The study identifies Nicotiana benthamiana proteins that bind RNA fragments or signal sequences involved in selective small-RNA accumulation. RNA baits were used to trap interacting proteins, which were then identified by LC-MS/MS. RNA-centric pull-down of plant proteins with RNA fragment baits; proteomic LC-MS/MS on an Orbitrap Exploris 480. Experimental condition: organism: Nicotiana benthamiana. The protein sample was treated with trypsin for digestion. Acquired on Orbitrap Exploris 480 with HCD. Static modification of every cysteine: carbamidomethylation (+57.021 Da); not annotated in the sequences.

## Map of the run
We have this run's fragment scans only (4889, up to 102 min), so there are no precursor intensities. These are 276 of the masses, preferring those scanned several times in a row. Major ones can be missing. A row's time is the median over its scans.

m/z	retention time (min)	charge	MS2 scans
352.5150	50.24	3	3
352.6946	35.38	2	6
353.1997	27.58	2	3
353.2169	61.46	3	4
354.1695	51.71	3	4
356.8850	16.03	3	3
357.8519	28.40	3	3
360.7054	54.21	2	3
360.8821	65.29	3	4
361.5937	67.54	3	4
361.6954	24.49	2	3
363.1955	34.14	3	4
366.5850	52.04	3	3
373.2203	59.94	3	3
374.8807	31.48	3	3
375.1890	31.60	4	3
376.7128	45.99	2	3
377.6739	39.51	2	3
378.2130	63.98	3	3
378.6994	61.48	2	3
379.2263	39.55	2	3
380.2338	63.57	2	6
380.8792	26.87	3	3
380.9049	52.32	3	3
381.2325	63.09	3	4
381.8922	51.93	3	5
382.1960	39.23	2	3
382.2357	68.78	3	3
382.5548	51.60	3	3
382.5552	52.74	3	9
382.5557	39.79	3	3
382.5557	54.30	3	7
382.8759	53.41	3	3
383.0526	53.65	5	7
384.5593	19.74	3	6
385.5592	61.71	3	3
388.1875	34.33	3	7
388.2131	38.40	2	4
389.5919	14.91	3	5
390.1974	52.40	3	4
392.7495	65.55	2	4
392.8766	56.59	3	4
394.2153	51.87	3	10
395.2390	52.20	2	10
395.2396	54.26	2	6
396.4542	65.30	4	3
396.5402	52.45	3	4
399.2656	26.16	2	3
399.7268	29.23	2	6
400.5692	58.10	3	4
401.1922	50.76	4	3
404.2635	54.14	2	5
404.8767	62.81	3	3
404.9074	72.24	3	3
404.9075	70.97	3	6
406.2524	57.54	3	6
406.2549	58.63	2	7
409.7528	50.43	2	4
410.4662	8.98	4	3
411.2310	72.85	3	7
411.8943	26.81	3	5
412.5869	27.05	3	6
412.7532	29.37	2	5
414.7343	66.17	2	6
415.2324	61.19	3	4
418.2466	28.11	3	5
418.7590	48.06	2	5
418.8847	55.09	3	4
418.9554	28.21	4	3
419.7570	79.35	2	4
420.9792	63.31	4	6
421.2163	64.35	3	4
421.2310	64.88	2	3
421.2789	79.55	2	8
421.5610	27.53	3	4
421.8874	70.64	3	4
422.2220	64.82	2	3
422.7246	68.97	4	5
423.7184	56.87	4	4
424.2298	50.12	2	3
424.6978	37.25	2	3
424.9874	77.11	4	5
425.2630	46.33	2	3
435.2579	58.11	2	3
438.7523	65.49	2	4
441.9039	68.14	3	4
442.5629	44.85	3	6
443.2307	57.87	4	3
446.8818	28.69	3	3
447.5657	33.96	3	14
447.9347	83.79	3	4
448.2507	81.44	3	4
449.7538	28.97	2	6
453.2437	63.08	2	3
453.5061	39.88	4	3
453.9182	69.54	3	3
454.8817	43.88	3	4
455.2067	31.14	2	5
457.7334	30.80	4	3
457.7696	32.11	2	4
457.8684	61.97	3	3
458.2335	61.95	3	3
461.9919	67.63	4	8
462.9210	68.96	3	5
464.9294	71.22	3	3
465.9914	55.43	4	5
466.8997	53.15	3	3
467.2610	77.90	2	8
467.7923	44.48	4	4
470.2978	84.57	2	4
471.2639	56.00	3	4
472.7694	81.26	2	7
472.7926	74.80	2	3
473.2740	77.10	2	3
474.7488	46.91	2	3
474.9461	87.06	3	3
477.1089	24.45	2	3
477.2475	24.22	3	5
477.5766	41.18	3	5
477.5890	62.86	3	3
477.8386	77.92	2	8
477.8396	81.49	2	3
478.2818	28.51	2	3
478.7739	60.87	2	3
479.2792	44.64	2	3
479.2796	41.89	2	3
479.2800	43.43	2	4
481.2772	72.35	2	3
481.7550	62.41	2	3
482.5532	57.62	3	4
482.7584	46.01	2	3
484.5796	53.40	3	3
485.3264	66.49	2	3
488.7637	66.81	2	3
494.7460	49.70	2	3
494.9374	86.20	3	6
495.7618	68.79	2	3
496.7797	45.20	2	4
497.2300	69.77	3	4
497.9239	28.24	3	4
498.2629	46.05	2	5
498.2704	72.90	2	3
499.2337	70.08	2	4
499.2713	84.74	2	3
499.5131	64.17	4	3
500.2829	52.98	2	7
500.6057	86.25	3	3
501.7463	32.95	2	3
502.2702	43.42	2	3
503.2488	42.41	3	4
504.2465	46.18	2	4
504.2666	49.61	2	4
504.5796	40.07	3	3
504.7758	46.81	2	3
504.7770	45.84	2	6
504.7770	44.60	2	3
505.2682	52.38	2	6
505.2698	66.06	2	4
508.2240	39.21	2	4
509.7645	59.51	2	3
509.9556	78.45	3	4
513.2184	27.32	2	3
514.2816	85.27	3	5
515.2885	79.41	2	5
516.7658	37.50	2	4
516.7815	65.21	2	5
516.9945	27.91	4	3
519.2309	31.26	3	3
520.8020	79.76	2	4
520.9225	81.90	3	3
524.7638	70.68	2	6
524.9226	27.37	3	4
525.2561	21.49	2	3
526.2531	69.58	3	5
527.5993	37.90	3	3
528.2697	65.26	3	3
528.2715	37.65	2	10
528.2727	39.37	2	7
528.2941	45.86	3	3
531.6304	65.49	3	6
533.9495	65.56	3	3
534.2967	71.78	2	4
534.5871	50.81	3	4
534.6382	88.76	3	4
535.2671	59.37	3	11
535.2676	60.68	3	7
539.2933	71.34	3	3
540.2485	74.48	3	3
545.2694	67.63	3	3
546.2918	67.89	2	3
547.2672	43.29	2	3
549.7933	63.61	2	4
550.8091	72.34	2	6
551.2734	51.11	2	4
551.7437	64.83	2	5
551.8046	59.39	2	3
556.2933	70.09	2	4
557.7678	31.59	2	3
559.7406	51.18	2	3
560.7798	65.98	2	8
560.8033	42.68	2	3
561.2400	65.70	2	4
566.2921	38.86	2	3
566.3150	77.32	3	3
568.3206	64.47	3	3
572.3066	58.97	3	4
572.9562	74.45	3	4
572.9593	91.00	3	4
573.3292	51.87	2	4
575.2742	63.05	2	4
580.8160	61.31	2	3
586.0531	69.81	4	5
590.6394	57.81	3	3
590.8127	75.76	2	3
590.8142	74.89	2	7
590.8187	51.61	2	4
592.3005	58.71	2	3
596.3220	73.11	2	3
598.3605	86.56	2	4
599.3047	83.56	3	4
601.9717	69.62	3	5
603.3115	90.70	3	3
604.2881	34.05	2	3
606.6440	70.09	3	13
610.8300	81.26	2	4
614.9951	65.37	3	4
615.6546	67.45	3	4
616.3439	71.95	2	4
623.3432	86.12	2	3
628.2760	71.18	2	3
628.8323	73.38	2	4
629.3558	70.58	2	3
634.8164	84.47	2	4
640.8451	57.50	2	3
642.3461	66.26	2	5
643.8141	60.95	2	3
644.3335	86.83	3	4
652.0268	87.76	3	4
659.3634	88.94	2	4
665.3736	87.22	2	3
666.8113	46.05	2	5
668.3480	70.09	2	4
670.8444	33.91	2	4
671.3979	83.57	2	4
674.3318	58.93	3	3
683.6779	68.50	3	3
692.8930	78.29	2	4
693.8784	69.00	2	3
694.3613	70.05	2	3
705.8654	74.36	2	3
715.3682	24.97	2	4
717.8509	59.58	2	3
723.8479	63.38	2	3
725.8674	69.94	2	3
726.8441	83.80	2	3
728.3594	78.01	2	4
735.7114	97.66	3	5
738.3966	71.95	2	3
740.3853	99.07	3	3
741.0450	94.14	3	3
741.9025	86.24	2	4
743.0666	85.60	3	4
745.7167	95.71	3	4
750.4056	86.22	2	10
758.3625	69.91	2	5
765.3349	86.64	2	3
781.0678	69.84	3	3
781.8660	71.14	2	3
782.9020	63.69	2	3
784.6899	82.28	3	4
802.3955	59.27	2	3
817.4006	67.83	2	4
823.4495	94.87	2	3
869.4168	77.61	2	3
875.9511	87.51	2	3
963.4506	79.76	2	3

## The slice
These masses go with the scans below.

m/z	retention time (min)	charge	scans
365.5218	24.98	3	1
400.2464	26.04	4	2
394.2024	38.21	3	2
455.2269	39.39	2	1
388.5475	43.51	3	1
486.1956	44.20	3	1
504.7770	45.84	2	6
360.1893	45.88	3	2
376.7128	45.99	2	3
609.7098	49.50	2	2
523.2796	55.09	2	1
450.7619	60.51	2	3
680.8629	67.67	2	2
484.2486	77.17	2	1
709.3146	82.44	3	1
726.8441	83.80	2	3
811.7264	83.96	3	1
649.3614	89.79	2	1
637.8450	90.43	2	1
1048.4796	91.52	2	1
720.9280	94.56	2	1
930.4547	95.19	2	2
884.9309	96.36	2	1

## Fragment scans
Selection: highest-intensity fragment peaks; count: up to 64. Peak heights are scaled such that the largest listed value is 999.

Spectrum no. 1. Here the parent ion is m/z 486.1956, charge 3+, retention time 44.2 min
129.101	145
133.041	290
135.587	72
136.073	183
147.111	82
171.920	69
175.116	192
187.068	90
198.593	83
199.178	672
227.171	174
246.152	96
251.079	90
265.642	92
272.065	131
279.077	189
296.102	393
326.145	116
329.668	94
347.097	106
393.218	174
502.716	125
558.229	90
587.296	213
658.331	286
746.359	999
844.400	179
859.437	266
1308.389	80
Ions assigned:
y1 +R 175.12
y2 +A 246.15
y3 +F 393.22
y4²⁺ +H 265.64
y5 +G 587.30
y6 +A 658.33
y6²⁺ 329.67
y8 +GE 844.40
y9²⁺ +C 502.72
y10-H2O²⁺ 558.23
a1 133.04
a2 296.10
internal GE 187.07
internal ECG 347.10
immonium Y 136.07
Call: CYECGEAGHFAR
Confidence: 99%
Close rivals: n/a

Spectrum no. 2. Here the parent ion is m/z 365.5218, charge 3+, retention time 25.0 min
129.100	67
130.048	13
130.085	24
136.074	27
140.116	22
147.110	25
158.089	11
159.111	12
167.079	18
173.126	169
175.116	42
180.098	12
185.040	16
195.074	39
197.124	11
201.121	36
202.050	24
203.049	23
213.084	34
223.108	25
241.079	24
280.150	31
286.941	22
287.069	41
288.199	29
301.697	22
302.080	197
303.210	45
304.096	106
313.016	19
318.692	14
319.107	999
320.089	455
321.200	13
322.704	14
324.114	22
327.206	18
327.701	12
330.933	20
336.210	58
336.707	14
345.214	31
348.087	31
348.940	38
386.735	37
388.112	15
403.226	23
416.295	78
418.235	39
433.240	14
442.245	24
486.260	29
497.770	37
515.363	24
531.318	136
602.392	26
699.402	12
Ions assigned:
y1 +K 147.11
y2 +R 303.21
y3 +L 416.30
y4 +V 515.36
y5 +S 602.39
y5²⁺ 301.70
y6²⁺ +S 345.21
y1-H2O 129.10
y1-NH3 130.09
y6-H2O²⁺ 336.21
y6-NH3²⁺ 336.71
b2-H2O 241.08
b3-H2O 388.11
Call: EEM(ox)SSVLRK
Confidence: 90%
Close rivals: n/a

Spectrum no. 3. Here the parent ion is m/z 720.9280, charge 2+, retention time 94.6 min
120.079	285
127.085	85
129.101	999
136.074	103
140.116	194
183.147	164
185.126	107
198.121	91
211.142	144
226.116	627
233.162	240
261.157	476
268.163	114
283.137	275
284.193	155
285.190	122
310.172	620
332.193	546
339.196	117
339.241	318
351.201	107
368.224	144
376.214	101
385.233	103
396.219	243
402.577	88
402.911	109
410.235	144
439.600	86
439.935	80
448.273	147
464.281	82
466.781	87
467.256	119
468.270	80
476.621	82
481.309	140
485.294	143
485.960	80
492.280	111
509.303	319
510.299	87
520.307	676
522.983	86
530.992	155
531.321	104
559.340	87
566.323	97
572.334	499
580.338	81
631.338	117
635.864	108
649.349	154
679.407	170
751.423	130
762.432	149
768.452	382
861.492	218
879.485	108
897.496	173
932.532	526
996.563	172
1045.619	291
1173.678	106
Ions assigned:
y2 +KY 310.17
y4 +PI 520.31
y5 +E 649.35
y6 +I 762.43
y7 +V 861.49
y8 +A 932.53
y9 +L 1045.62
y10 +Q 1173.68
y11²⁺ +P 635.86
b3 +LGP 268.16
b4 +Q 396.22
b5 +L 509.30
b6 +A 580.34
b7 +V 679.41
y5-H2O 631.34
b5-NH3 492.28
a4 368.22
a5 481.31
internal GPQ 283.14
internal LAV 284.19
internal PQL 339.20
internal PQLA 410.24
immonium Y 136.07
Call: LGPQLAVIEPIKY
Confidence: 99%
Close rivals: n/a

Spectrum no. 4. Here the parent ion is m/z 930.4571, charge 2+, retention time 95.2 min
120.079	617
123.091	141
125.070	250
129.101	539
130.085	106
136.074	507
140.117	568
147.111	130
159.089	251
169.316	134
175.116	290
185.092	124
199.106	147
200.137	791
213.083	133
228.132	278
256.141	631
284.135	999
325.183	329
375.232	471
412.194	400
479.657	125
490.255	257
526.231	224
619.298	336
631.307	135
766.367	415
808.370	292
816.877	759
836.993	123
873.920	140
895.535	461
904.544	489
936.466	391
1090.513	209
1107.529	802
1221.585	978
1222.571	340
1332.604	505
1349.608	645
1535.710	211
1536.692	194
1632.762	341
Ions assigned:
y1 +R 175.12
y3 +SL 375.23
y4 +D 490.26
y5 +E 619.30
y6 +F 766.37
y8 +GL 936.47
y10 +GN 1107.53
y11 +N 1221.59
y13 +WQ 1535.71
y14 +P 1632.76
y14²⁺ 816.88
b2 +NL 228.13
b3 +P 325.18
y10-NH3 1090.51
y12-NH3 1332.60
y14-NH3²⁺ 808.37
a2 200.14
internal PW-CO 256.14
internal PW 284.14
internal PWQ 412.19
internal PWQN 526.23
immonium F 120.08
immonium W 159.09
Call: NLPWQNGNGLFEDSLR
Confidence: 99%
Close rivals: n/a

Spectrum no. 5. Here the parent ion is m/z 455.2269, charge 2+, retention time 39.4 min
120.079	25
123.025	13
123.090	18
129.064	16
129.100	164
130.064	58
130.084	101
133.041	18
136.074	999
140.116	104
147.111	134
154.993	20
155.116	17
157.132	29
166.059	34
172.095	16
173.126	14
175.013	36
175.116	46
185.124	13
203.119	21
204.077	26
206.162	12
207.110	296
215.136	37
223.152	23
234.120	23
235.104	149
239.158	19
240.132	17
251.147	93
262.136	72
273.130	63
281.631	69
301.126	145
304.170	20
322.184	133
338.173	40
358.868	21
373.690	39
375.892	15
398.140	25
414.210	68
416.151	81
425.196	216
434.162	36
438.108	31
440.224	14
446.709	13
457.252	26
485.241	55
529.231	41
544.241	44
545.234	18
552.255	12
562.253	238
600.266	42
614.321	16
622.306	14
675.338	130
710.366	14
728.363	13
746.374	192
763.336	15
Ions assigned:
y1 +K 147.11
y2 +D 262.14
y3 +Y 425.20
y4 +H 562.25
y4²⁺ 281.63
y5 +I 675.34
y5²⁺ 338.17
y6 +A 746.37
y6²⁺ 373.69
b2 +YA 235.10
b4 +IH 485.24
b6 +YD 763.34
y1-H2O 129.10
y1-NH3 130.08
y4-H2O 544.24
y4-NH3 545.23
y6-H2O 728.36
b4-H2O²⁺ 234.12
a2 207.11
a4 457.25
precursor-NH3²⁺ 446.71
internal IH-CO 223.15
internal IH 251.15
internal HY-CO 273.13
internal HY 301.13
internal AIH 322.18
internal IHY 414.21
internal HYD 416.15
internal IHYD 529.23
immonium Y 136.07
Call: YAIHYDK
Confidence: 99%
Close rivals: n/a

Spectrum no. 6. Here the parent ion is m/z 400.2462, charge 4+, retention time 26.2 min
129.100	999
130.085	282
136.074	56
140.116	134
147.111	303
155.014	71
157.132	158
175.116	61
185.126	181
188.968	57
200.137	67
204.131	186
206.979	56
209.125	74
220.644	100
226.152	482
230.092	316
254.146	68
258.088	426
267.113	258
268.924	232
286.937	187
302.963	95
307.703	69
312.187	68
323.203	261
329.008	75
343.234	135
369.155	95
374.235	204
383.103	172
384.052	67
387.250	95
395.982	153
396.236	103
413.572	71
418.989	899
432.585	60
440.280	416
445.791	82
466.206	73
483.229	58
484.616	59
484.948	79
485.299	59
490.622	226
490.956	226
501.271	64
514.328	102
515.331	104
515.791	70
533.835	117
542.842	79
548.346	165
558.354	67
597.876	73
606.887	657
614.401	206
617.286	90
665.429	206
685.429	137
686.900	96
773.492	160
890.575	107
Ions assigned:
y1 +K 147.11
y3 +PV 343.23
y4 +P 440.28
y4²⁺ 220.64
y6 +PK 665.43
y8 +PK 890.58
y8²⁺ 445.79
y10²⁺ +PK 558.35
y11²⁺ +P 606.89
y12²⁺ +C 686.90
y13³⁺ +P 490.62
b2 +KP 226.15
b4 +CP 483.23
b9²⁺ 515.79
b13³⁺ 484.62
y1-H2O 129.10
y1-NH3 130.09
b2-NH3 209.13
b3-NH3 369.16
b4-NH3 466.21
precursor-NH3⁴⁺ 395.98
internal PPK 323.20
internal PPKPK 548.35
precursor-NH3⁴⁺+i 396.24
b13³⁺+i 484.95
y13³⁺+i 490.96
Call: KPCPPKPKPKPPVK
Confidence: 99%
Close rivals: n/a

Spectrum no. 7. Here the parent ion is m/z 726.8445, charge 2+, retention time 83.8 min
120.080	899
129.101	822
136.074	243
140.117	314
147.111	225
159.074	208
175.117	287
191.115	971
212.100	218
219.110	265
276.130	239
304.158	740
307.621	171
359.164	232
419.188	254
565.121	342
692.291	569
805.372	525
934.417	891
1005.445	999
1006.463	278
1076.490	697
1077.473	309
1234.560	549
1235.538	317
Ions assigned:
y1 +R 175.12
y2 +E 304.16
y3 +D 419.19
y5 +CI 692.29
y6 +L 805.37
y7 +E 934.42
y8 +A 1005.45
y9 +A 1076.49
y11 +GT 1234.56
b2 +AF 219.11
b3 +G 276.13
b4-H2O 359.16
a2 191.12
internal GT 159.07
immonium F 120.08
Call: AFGTAAELCIDER
Confidence: 99%
Close rivals: n/a

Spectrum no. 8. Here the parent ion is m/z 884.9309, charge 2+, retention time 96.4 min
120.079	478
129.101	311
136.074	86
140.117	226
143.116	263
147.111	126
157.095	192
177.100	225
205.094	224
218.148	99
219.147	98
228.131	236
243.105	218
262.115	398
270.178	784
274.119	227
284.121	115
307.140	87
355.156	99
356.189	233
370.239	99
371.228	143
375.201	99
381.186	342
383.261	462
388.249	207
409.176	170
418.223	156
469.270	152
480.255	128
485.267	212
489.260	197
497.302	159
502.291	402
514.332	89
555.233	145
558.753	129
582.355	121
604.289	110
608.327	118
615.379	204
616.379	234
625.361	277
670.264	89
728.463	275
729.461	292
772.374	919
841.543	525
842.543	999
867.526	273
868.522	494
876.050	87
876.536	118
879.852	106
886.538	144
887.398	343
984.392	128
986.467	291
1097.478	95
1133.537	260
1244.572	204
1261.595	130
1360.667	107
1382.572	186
Ions assigned:
y1 +K 147.11
y2 +A 218.15
y4 +AE 418.22
y5 +A 489.26
y6 +D 604.29
y8 +PA 772.37
y9 +D 887.40
y10 +V 986.47
y11 +F 1133.54
y12 +Q 1261.60
y13 +V 1360.67
b2 +GF 205.09
b3 +G 262.12
y1-H2O 129.10
y11-NH3²⁺ 558.75
y12-NH3 1244.57
a2 177.10
internal DPA 284.12
internal PADA 355.16
internal FVQ 375.20
internal PADAAE 555.23
immonium F 120.08
Call: GFGFVQFVDPADAAEAK
Confidence: 99%
Close rivals: n/a

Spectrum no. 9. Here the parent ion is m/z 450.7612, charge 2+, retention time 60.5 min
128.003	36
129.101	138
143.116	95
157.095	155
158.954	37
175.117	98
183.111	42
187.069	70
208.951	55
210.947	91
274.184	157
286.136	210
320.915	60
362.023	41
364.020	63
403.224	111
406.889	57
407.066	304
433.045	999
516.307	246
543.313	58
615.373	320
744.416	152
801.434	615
Ions assigned:
y1 +R 175.12
y2 +V 274.18
y3 +E 403.22
y4 +I 516.31
y5 +V 615.37
y6 +E 744.42
y7 +G 801.43
b2 +VG 157.10
b3 +E 286.14
a2 129.10
internal GE 187.07
Call: VGEVIEVR
Confidence: 99%
Close rivals: n/a

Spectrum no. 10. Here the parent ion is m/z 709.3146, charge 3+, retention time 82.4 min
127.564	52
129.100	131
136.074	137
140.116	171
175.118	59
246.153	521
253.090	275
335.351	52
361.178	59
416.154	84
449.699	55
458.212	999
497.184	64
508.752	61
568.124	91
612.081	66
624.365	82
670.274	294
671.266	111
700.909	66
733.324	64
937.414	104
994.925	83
Ions assigned:
y1 +R 175.12
y2 +A 246.15
y3 +D 361.18
y8²⁺ 458.21
y16²⁺ 937.41
y17²⁺ +D 994.93
b2 +HD 253.09
b3 +Y 416.15
b6 +AFV 733.32
y8-NH3²⁺ 449.70
internal PRDADD 670.27
immonium Y 136.07
Call: HDYAFVEFSDPRDADDAR
Confidence: 90%
Close rivals: n/a

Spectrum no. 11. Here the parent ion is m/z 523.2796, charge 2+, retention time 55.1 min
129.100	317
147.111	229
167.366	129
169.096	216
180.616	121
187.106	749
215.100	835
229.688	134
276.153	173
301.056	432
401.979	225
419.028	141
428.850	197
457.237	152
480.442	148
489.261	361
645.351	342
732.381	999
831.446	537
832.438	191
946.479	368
Ions assigned:
y1 +K 147.11
y2 +E 276.15
y4 +NV 489.26
y6 +GV 645.35
y7 +S 732.38
y8 +V 831.45
y9 +D 946.48
b2 +VD 215.10
y1-H2O 129.10
a2 187.11
Call: VDVSGVNVEK
Confidence: 99%
Close rivals: n/a

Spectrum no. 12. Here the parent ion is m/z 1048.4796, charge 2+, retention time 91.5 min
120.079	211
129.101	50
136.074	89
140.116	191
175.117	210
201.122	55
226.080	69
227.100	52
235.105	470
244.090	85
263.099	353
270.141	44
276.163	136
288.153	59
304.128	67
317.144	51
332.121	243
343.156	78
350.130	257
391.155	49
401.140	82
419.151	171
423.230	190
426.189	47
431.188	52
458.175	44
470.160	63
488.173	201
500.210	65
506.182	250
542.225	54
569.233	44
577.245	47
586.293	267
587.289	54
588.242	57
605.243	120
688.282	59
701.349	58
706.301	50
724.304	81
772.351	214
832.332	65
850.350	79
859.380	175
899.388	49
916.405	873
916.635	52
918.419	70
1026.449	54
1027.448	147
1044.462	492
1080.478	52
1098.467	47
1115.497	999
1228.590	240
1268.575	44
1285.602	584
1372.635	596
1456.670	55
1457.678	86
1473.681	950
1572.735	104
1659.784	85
Ions assigned:
y1 +R 175.12
y2 +T 276.16
y3 +F 423.23
y4 +Y 586.29
y6 +GE 772.35
y7 +S 859.38
y8 +G 916.41
y9 +Q 1044.46
y10 +A 1115.50
y11 +L 1228.59
y12 +G 1285.60
y13 +S 1372.64
y14 +T 1473.68
y15 +V 1572.74
y16 +S 1659.78
b2 +DF 263.10
b3 +S 350.13
b7 724.30
y8-NH3 899.39
y9-H2O 1026.45
y10-NH3 1098.47
y12-NH3 1268.58
b3-H2O 332.12
b4-H2O 419.15
b5-H2O 506.18
b6-H2O 605.24
b7-H2O 706.30
b9-H2O 850.35
a2 235.11
internal VT 201.12
internal SVT-H2O 270.14
internal SVT 288.15
immonium F 120.08
immonium Y 136.07
Call: DFSSSVTSGLAQGSGEYFTR
Confidence: 99%
Close rivals: n/a

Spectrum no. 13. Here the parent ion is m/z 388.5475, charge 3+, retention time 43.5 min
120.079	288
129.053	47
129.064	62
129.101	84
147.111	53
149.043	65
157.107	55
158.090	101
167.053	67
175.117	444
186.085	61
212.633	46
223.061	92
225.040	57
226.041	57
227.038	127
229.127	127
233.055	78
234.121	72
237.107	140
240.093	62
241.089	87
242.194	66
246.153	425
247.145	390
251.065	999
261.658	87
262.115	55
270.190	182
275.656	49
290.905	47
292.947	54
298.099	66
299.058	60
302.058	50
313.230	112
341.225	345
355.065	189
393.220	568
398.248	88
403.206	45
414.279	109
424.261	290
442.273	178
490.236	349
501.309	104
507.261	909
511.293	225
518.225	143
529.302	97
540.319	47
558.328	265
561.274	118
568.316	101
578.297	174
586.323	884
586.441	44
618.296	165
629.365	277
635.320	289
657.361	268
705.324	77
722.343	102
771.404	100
Ions assigned:
y1 +R 175.12
y2 +A 246.15
y3 +F 393.22
y4 +N 507.26
y5 +A 578.30
y6 +G 635.32
y7 +S 722.34
b2 +RL 270.19
b3 +A 341.23
b4 +T 442.27
b5 +S 529.30
b6 +G 586.32
b7 +A 657.36
b8 +N 771.40
y1-H2O 157.11
y1-NH3 158.09
y2-NH3 229.13
y4-NH3 490.24
y5-NH3 561.27
y6-NH3 618.30
y7-NH3 705.32
b4-H2O 424.26
b4-H2O²⁺ 212.63
b5-H2O 511.29
b6-H2O 568.32
a2 242.19
a3 313.23
a4 414.28
a5 501.31
a6 558.33
a7 629.37
internal GA 129.06
internal AN 186.09
internal NF-CO 234.12
internal NF 262.12
immonium F 120.08
Call: RLATSGANFAR
Confidence: 99%
Close rivals: n/a

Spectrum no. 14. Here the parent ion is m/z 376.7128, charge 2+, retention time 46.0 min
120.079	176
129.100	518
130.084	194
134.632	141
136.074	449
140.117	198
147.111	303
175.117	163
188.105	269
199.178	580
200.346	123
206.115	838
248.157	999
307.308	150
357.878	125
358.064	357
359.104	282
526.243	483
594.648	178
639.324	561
Ions assigned: nothing assigned
Call: unknown

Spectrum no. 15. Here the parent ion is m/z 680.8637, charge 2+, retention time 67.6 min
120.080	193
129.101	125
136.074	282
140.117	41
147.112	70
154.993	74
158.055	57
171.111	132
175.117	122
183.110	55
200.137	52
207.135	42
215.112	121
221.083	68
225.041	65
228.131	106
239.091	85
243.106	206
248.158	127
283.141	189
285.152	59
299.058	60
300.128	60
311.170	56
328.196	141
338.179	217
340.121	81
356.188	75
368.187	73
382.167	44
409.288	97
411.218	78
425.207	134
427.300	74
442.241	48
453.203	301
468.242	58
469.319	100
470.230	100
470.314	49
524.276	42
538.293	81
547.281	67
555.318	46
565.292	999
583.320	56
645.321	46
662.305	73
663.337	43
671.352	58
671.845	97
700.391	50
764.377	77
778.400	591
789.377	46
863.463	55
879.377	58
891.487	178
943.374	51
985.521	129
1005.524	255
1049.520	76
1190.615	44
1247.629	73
Ions assigned:
y1 +K 147.11
y2 +T 248.16
y3 +Y 411.22
y4 +G 468.24
y5 +P 565.29
y8 +VVQ 891.49
y9 +N 1005.52
y12 +GGA 1190.62
y13 +G 1247.63
b2 +LG 171.11
b3 +G 228.13
b4 +G 285.15
b5 +A 356.19
b6 +N 470.23
y1-H2O 129.10
y5-H2O 547.28
b5-H2O 338.18
b6-NH3 453.20
b9-H2O 778.40
a3 200.14
a5 328.20
precursor-H2O²⁺ 671.85
internal GAN 243.11
internal GGAN 300.13
immonium Y 136.07
Call: LGGGANVVQPGYTK
Confidence: 99%
Close rivals: n/a

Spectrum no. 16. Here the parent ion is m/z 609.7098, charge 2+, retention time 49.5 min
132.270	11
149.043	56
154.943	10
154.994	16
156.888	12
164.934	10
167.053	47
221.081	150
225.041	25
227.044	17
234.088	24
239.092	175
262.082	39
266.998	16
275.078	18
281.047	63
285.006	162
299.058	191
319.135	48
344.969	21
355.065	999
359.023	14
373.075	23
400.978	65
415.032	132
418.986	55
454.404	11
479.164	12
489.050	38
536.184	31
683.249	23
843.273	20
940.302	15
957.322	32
Ions assigned:
y2 +HY 319.14
y3 +C 479.16
y4 +G 536.18
y5 +F 683.25
y6 +C 843.27
y7 +N 957.32
b2 +TC 262.08
y7-NH3 940.30
a2 234.09
Call: TCNCFGCHY
Confidence: 90%
Close rivals: n/a

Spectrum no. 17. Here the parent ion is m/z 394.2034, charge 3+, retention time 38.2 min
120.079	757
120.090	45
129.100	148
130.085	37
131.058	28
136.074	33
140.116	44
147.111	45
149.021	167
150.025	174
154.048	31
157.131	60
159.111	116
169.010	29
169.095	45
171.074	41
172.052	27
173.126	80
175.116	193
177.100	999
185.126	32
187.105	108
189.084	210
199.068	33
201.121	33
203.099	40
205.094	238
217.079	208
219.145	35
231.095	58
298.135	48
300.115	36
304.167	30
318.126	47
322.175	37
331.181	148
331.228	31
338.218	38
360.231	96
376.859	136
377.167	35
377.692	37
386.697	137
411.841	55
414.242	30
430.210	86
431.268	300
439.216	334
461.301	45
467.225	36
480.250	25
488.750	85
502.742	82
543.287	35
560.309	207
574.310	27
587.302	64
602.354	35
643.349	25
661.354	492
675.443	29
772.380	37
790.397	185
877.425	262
Ions assigned:
y1 +R 175.12
y3 +GK 360.23
y4 +A 431.27
y5 +E 560.31
y6 +T 661.35
y6²⁺ 331.18
y7 +E 790.40
y8 +S 877.43
y8²⁺ 439.22
y9²⁺ +V 488.75
b2 +GF 205.09
y4-NH3 414.24
y5-NH3 543.29
y6-H2O 643.35
y6-H2O²⁺ 322.18
y7-H2O 772.38
y7-H2O²⁺ 386.70
y8-H2O²⁺ 430.21
a2 177.10
internal VS-CO 159.11
internal VS-H2O 169.10
internal VS 187.11
internal SE-CO 189.08
internal SE-H2O 199.07
internal ET-CO 203.10
internal SE 217.08
internal ET 231.10
internal SET-H2O 300.12
internal SET 318.13
immonium F 120.08
Call: GFVSETEAGKR
Confidence: 99%
Close rivals: n/a

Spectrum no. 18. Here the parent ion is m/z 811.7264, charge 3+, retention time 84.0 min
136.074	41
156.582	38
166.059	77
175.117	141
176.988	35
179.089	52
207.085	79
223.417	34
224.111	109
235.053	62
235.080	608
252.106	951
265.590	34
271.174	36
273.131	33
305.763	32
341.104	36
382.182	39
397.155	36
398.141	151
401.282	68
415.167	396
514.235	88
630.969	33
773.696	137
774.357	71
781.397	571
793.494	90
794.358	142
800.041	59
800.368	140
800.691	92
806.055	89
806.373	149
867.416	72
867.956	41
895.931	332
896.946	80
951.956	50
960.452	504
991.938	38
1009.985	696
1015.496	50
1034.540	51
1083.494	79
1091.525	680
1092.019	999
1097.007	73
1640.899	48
Ions assigned:
y1 +R 175.12
y3 +LI 401.28
y13²⁺ 781.40
y15²⁺ +GD 867.42
y16²⁺ +G 895.93
y17²⁺ +E 960.45
y18²⁺ +V 1009.99
y19²⁺ +Y 1091.53
y20³⁺ +H 773.70
b2 +NH 252.11
b3 +Y 415.17
b4 +V 514.24
y2-NH3 271.17
b2-NH3 235.08
b3-H2O 397.16
b3-NH3 398.14
a2 224.11
immonium Y 136.07
y19²⁺+i 1092.02
Call: NHYVEGGDAGNRENYINELIR
Confidence: 90%
Close rivals: n/a

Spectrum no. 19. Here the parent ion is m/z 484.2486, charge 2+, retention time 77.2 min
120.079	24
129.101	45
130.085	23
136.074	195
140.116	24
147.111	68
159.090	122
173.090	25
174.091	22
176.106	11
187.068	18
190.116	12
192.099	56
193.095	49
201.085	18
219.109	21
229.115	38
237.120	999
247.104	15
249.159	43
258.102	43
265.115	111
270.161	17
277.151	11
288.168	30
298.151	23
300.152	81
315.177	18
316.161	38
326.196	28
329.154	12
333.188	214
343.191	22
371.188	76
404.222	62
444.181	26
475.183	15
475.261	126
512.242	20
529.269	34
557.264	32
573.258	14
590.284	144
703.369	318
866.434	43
Ions assigned:
y1 +K 147.11
y2 +W 333.19
y3 +A 404.22
y4 +A 475.26
y5 +D 590.28
y6 +L 703.37
y7 +Y 866.43
b2 +TY 265.12
y1-H2O 129.10
y1-NH3 130.09
y2-H2O 315.18
y2-NH3 316.16
y5-NH3 573.26
b2-H2O 247.10
a2 237.12
internal DA 187.07
internal LD 229.12
internal YL-CO 249.16
internal YL 277.15
internal LDA 300.15
internal AAW 329.15
internal LDAA 371.19
internal DAAW 444.18
immonium Y 136.07
immonium W 159.09
Call: TYLDAAWK
Confidence: 99%
Close rivals: n/a

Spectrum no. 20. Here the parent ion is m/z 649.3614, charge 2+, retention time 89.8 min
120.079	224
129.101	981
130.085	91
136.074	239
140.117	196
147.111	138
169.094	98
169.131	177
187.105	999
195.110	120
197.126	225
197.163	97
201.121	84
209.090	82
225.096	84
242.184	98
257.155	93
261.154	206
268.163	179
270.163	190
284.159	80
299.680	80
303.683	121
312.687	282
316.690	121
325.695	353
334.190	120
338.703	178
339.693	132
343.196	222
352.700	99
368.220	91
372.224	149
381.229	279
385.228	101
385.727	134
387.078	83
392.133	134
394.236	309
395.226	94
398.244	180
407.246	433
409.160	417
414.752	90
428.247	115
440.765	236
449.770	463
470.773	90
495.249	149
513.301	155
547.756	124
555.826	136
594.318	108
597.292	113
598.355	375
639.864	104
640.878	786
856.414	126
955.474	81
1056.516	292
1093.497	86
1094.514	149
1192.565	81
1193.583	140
Ions assigned:
y1 +K 147.11
y2 +N 261.15
y4 +SF 495.25
y5 +V 594.32
y7 +FD 856.41
y8 +V 955.47
y9 +T 1056.52
b2 +KL 242.18
b6²⁺ 352.70
y1-H2O 129.10
y1-NH3 130.09
immonium F 120.08
Call: KLTVFDVSFNK
Confidence: 90%
Close rivals: n/a

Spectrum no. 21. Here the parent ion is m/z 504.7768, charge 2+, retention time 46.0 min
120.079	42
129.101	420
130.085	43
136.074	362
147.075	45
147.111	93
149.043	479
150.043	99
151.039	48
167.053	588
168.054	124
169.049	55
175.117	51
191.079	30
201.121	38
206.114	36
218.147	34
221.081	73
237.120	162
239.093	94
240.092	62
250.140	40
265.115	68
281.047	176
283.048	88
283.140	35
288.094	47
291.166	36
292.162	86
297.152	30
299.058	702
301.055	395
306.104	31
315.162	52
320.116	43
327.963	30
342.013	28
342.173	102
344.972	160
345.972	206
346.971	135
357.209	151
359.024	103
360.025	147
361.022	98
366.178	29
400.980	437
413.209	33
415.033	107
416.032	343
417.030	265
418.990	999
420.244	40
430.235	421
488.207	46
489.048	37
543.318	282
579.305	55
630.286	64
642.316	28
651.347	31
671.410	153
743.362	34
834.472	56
Ions assigned:
y1 +R 175.12
y4 +PSA 430.24
y5 +L 543.32
y6 +K 671.41
y7 +Y 834.47
b5 579.31
y4-NH3 413.21
b3-H2O 320.12
a2 147.08
immonium Y 136.07
Call: SSYKLPSAR
Confidence: 99%
Close rivals: n/a

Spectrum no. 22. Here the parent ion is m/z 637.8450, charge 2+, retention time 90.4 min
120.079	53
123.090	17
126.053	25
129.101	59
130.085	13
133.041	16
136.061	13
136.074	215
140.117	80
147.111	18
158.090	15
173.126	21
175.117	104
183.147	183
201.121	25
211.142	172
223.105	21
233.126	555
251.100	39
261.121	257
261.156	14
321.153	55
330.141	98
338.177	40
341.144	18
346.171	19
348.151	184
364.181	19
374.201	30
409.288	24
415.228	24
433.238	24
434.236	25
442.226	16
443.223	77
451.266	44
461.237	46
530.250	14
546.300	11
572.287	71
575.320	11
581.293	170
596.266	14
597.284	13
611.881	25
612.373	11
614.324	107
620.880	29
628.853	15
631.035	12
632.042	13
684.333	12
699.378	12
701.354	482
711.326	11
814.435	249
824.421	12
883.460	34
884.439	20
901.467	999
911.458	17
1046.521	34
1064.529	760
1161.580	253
Ions assigned:
y1 +R 175.12
y2 +Y 338.18
y4 +YI 614.32
y5 +S 701.35
y6 +I 814.44
y7 +S 901.47
y8 +Y 1064.53
y9 +P 1161.58
y9²⁺ 581.29
b2 +IP 211.14
b3 +Y 374.20
b4 +S 461.24
y1-NH3 158.09
y2-NH3 321.15
y3-NH3 434.24
y5-NH3 684.33
y7-H2O 883.46
y7-NH3 884.44
y8-H2O 1046.52
y9-H2O²⁺ 572.29
b4-H2O 443.22
a2 183.15
a4 433.24
internal SI-CO 173.13
internal SI 201.12
internal YS-CO 223.11
internal PY-CO 233.13
internal YS 251.10
internal PY 261.12
internal PYS-H2O 330.14
internal YSI-H2O 346.17
internal PYS 348.15
internal YSI 364.18
internal PYSISY 711.33
immonium Y 136.07
Call: IPYSISYIYR
Confidence: 99%
Close rivals: n/a

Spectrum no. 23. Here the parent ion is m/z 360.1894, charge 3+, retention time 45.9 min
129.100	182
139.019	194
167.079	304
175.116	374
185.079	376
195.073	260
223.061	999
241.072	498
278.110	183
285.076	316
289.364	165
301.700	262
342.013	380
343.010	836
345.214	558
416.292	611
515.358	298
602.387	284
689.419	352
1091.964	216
Against scan 2, this peptide measures about 16.00 Da lighter. Shared peaks include scan 2's y3, y4, y5, y5²⁺ and y6²⁺.
Ions assigned:
y3 +LRK 416.29
y4 +V 515.36
y5 +S 602.39
y5²⁺ 301.70
y6 +S 689.42
y6²⁺ 345.21
y1-H2O 129.10
Call: EEMSSVLRK
Confidence: 99%
Close rivals: n/a

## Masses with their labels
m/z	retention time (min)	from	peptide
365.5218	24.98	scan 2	EEM(ox)SSVLRK
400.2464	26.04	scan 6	KPCPPKPKPKPPVK
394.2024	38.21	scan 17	GFVSETEAGKR
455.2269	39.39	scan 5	YAIHYDK
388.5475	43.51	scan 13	RLATSGANFAR
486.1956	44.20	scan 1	CYECGEAGHFAR
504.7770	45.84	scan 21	SSYKLPSAR
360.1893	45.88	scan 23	EEMSSVLRK
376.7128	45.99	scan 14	not assigned
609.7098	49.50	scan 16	TCNCFGCHY
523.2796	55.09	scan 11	VDVSGVNVEK
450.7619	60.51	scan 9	VGEVIEVR
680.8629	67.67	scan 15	LGGGANVVQPGYTK
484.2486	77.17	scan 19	TYLDAAWK
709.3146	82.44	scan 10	HDYAFVEFSDPRDADDAR
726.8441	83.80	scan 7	AFGTAAELCIDER
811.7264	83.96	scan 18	NHYVEGGDAGNRENYINELIR
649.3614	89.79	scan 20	KLTVFDVSFNK
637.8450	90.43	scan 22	IPYSISYIYR
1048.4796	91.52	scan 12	DFSSSVTSGLAQGSGEYFTR
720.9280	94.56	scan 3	LGPQLAVIEPIKY
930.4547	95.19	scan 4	NLPWQNGNGLFEDSLR
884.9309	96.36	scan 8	GFGFVQFVDPADAAEAK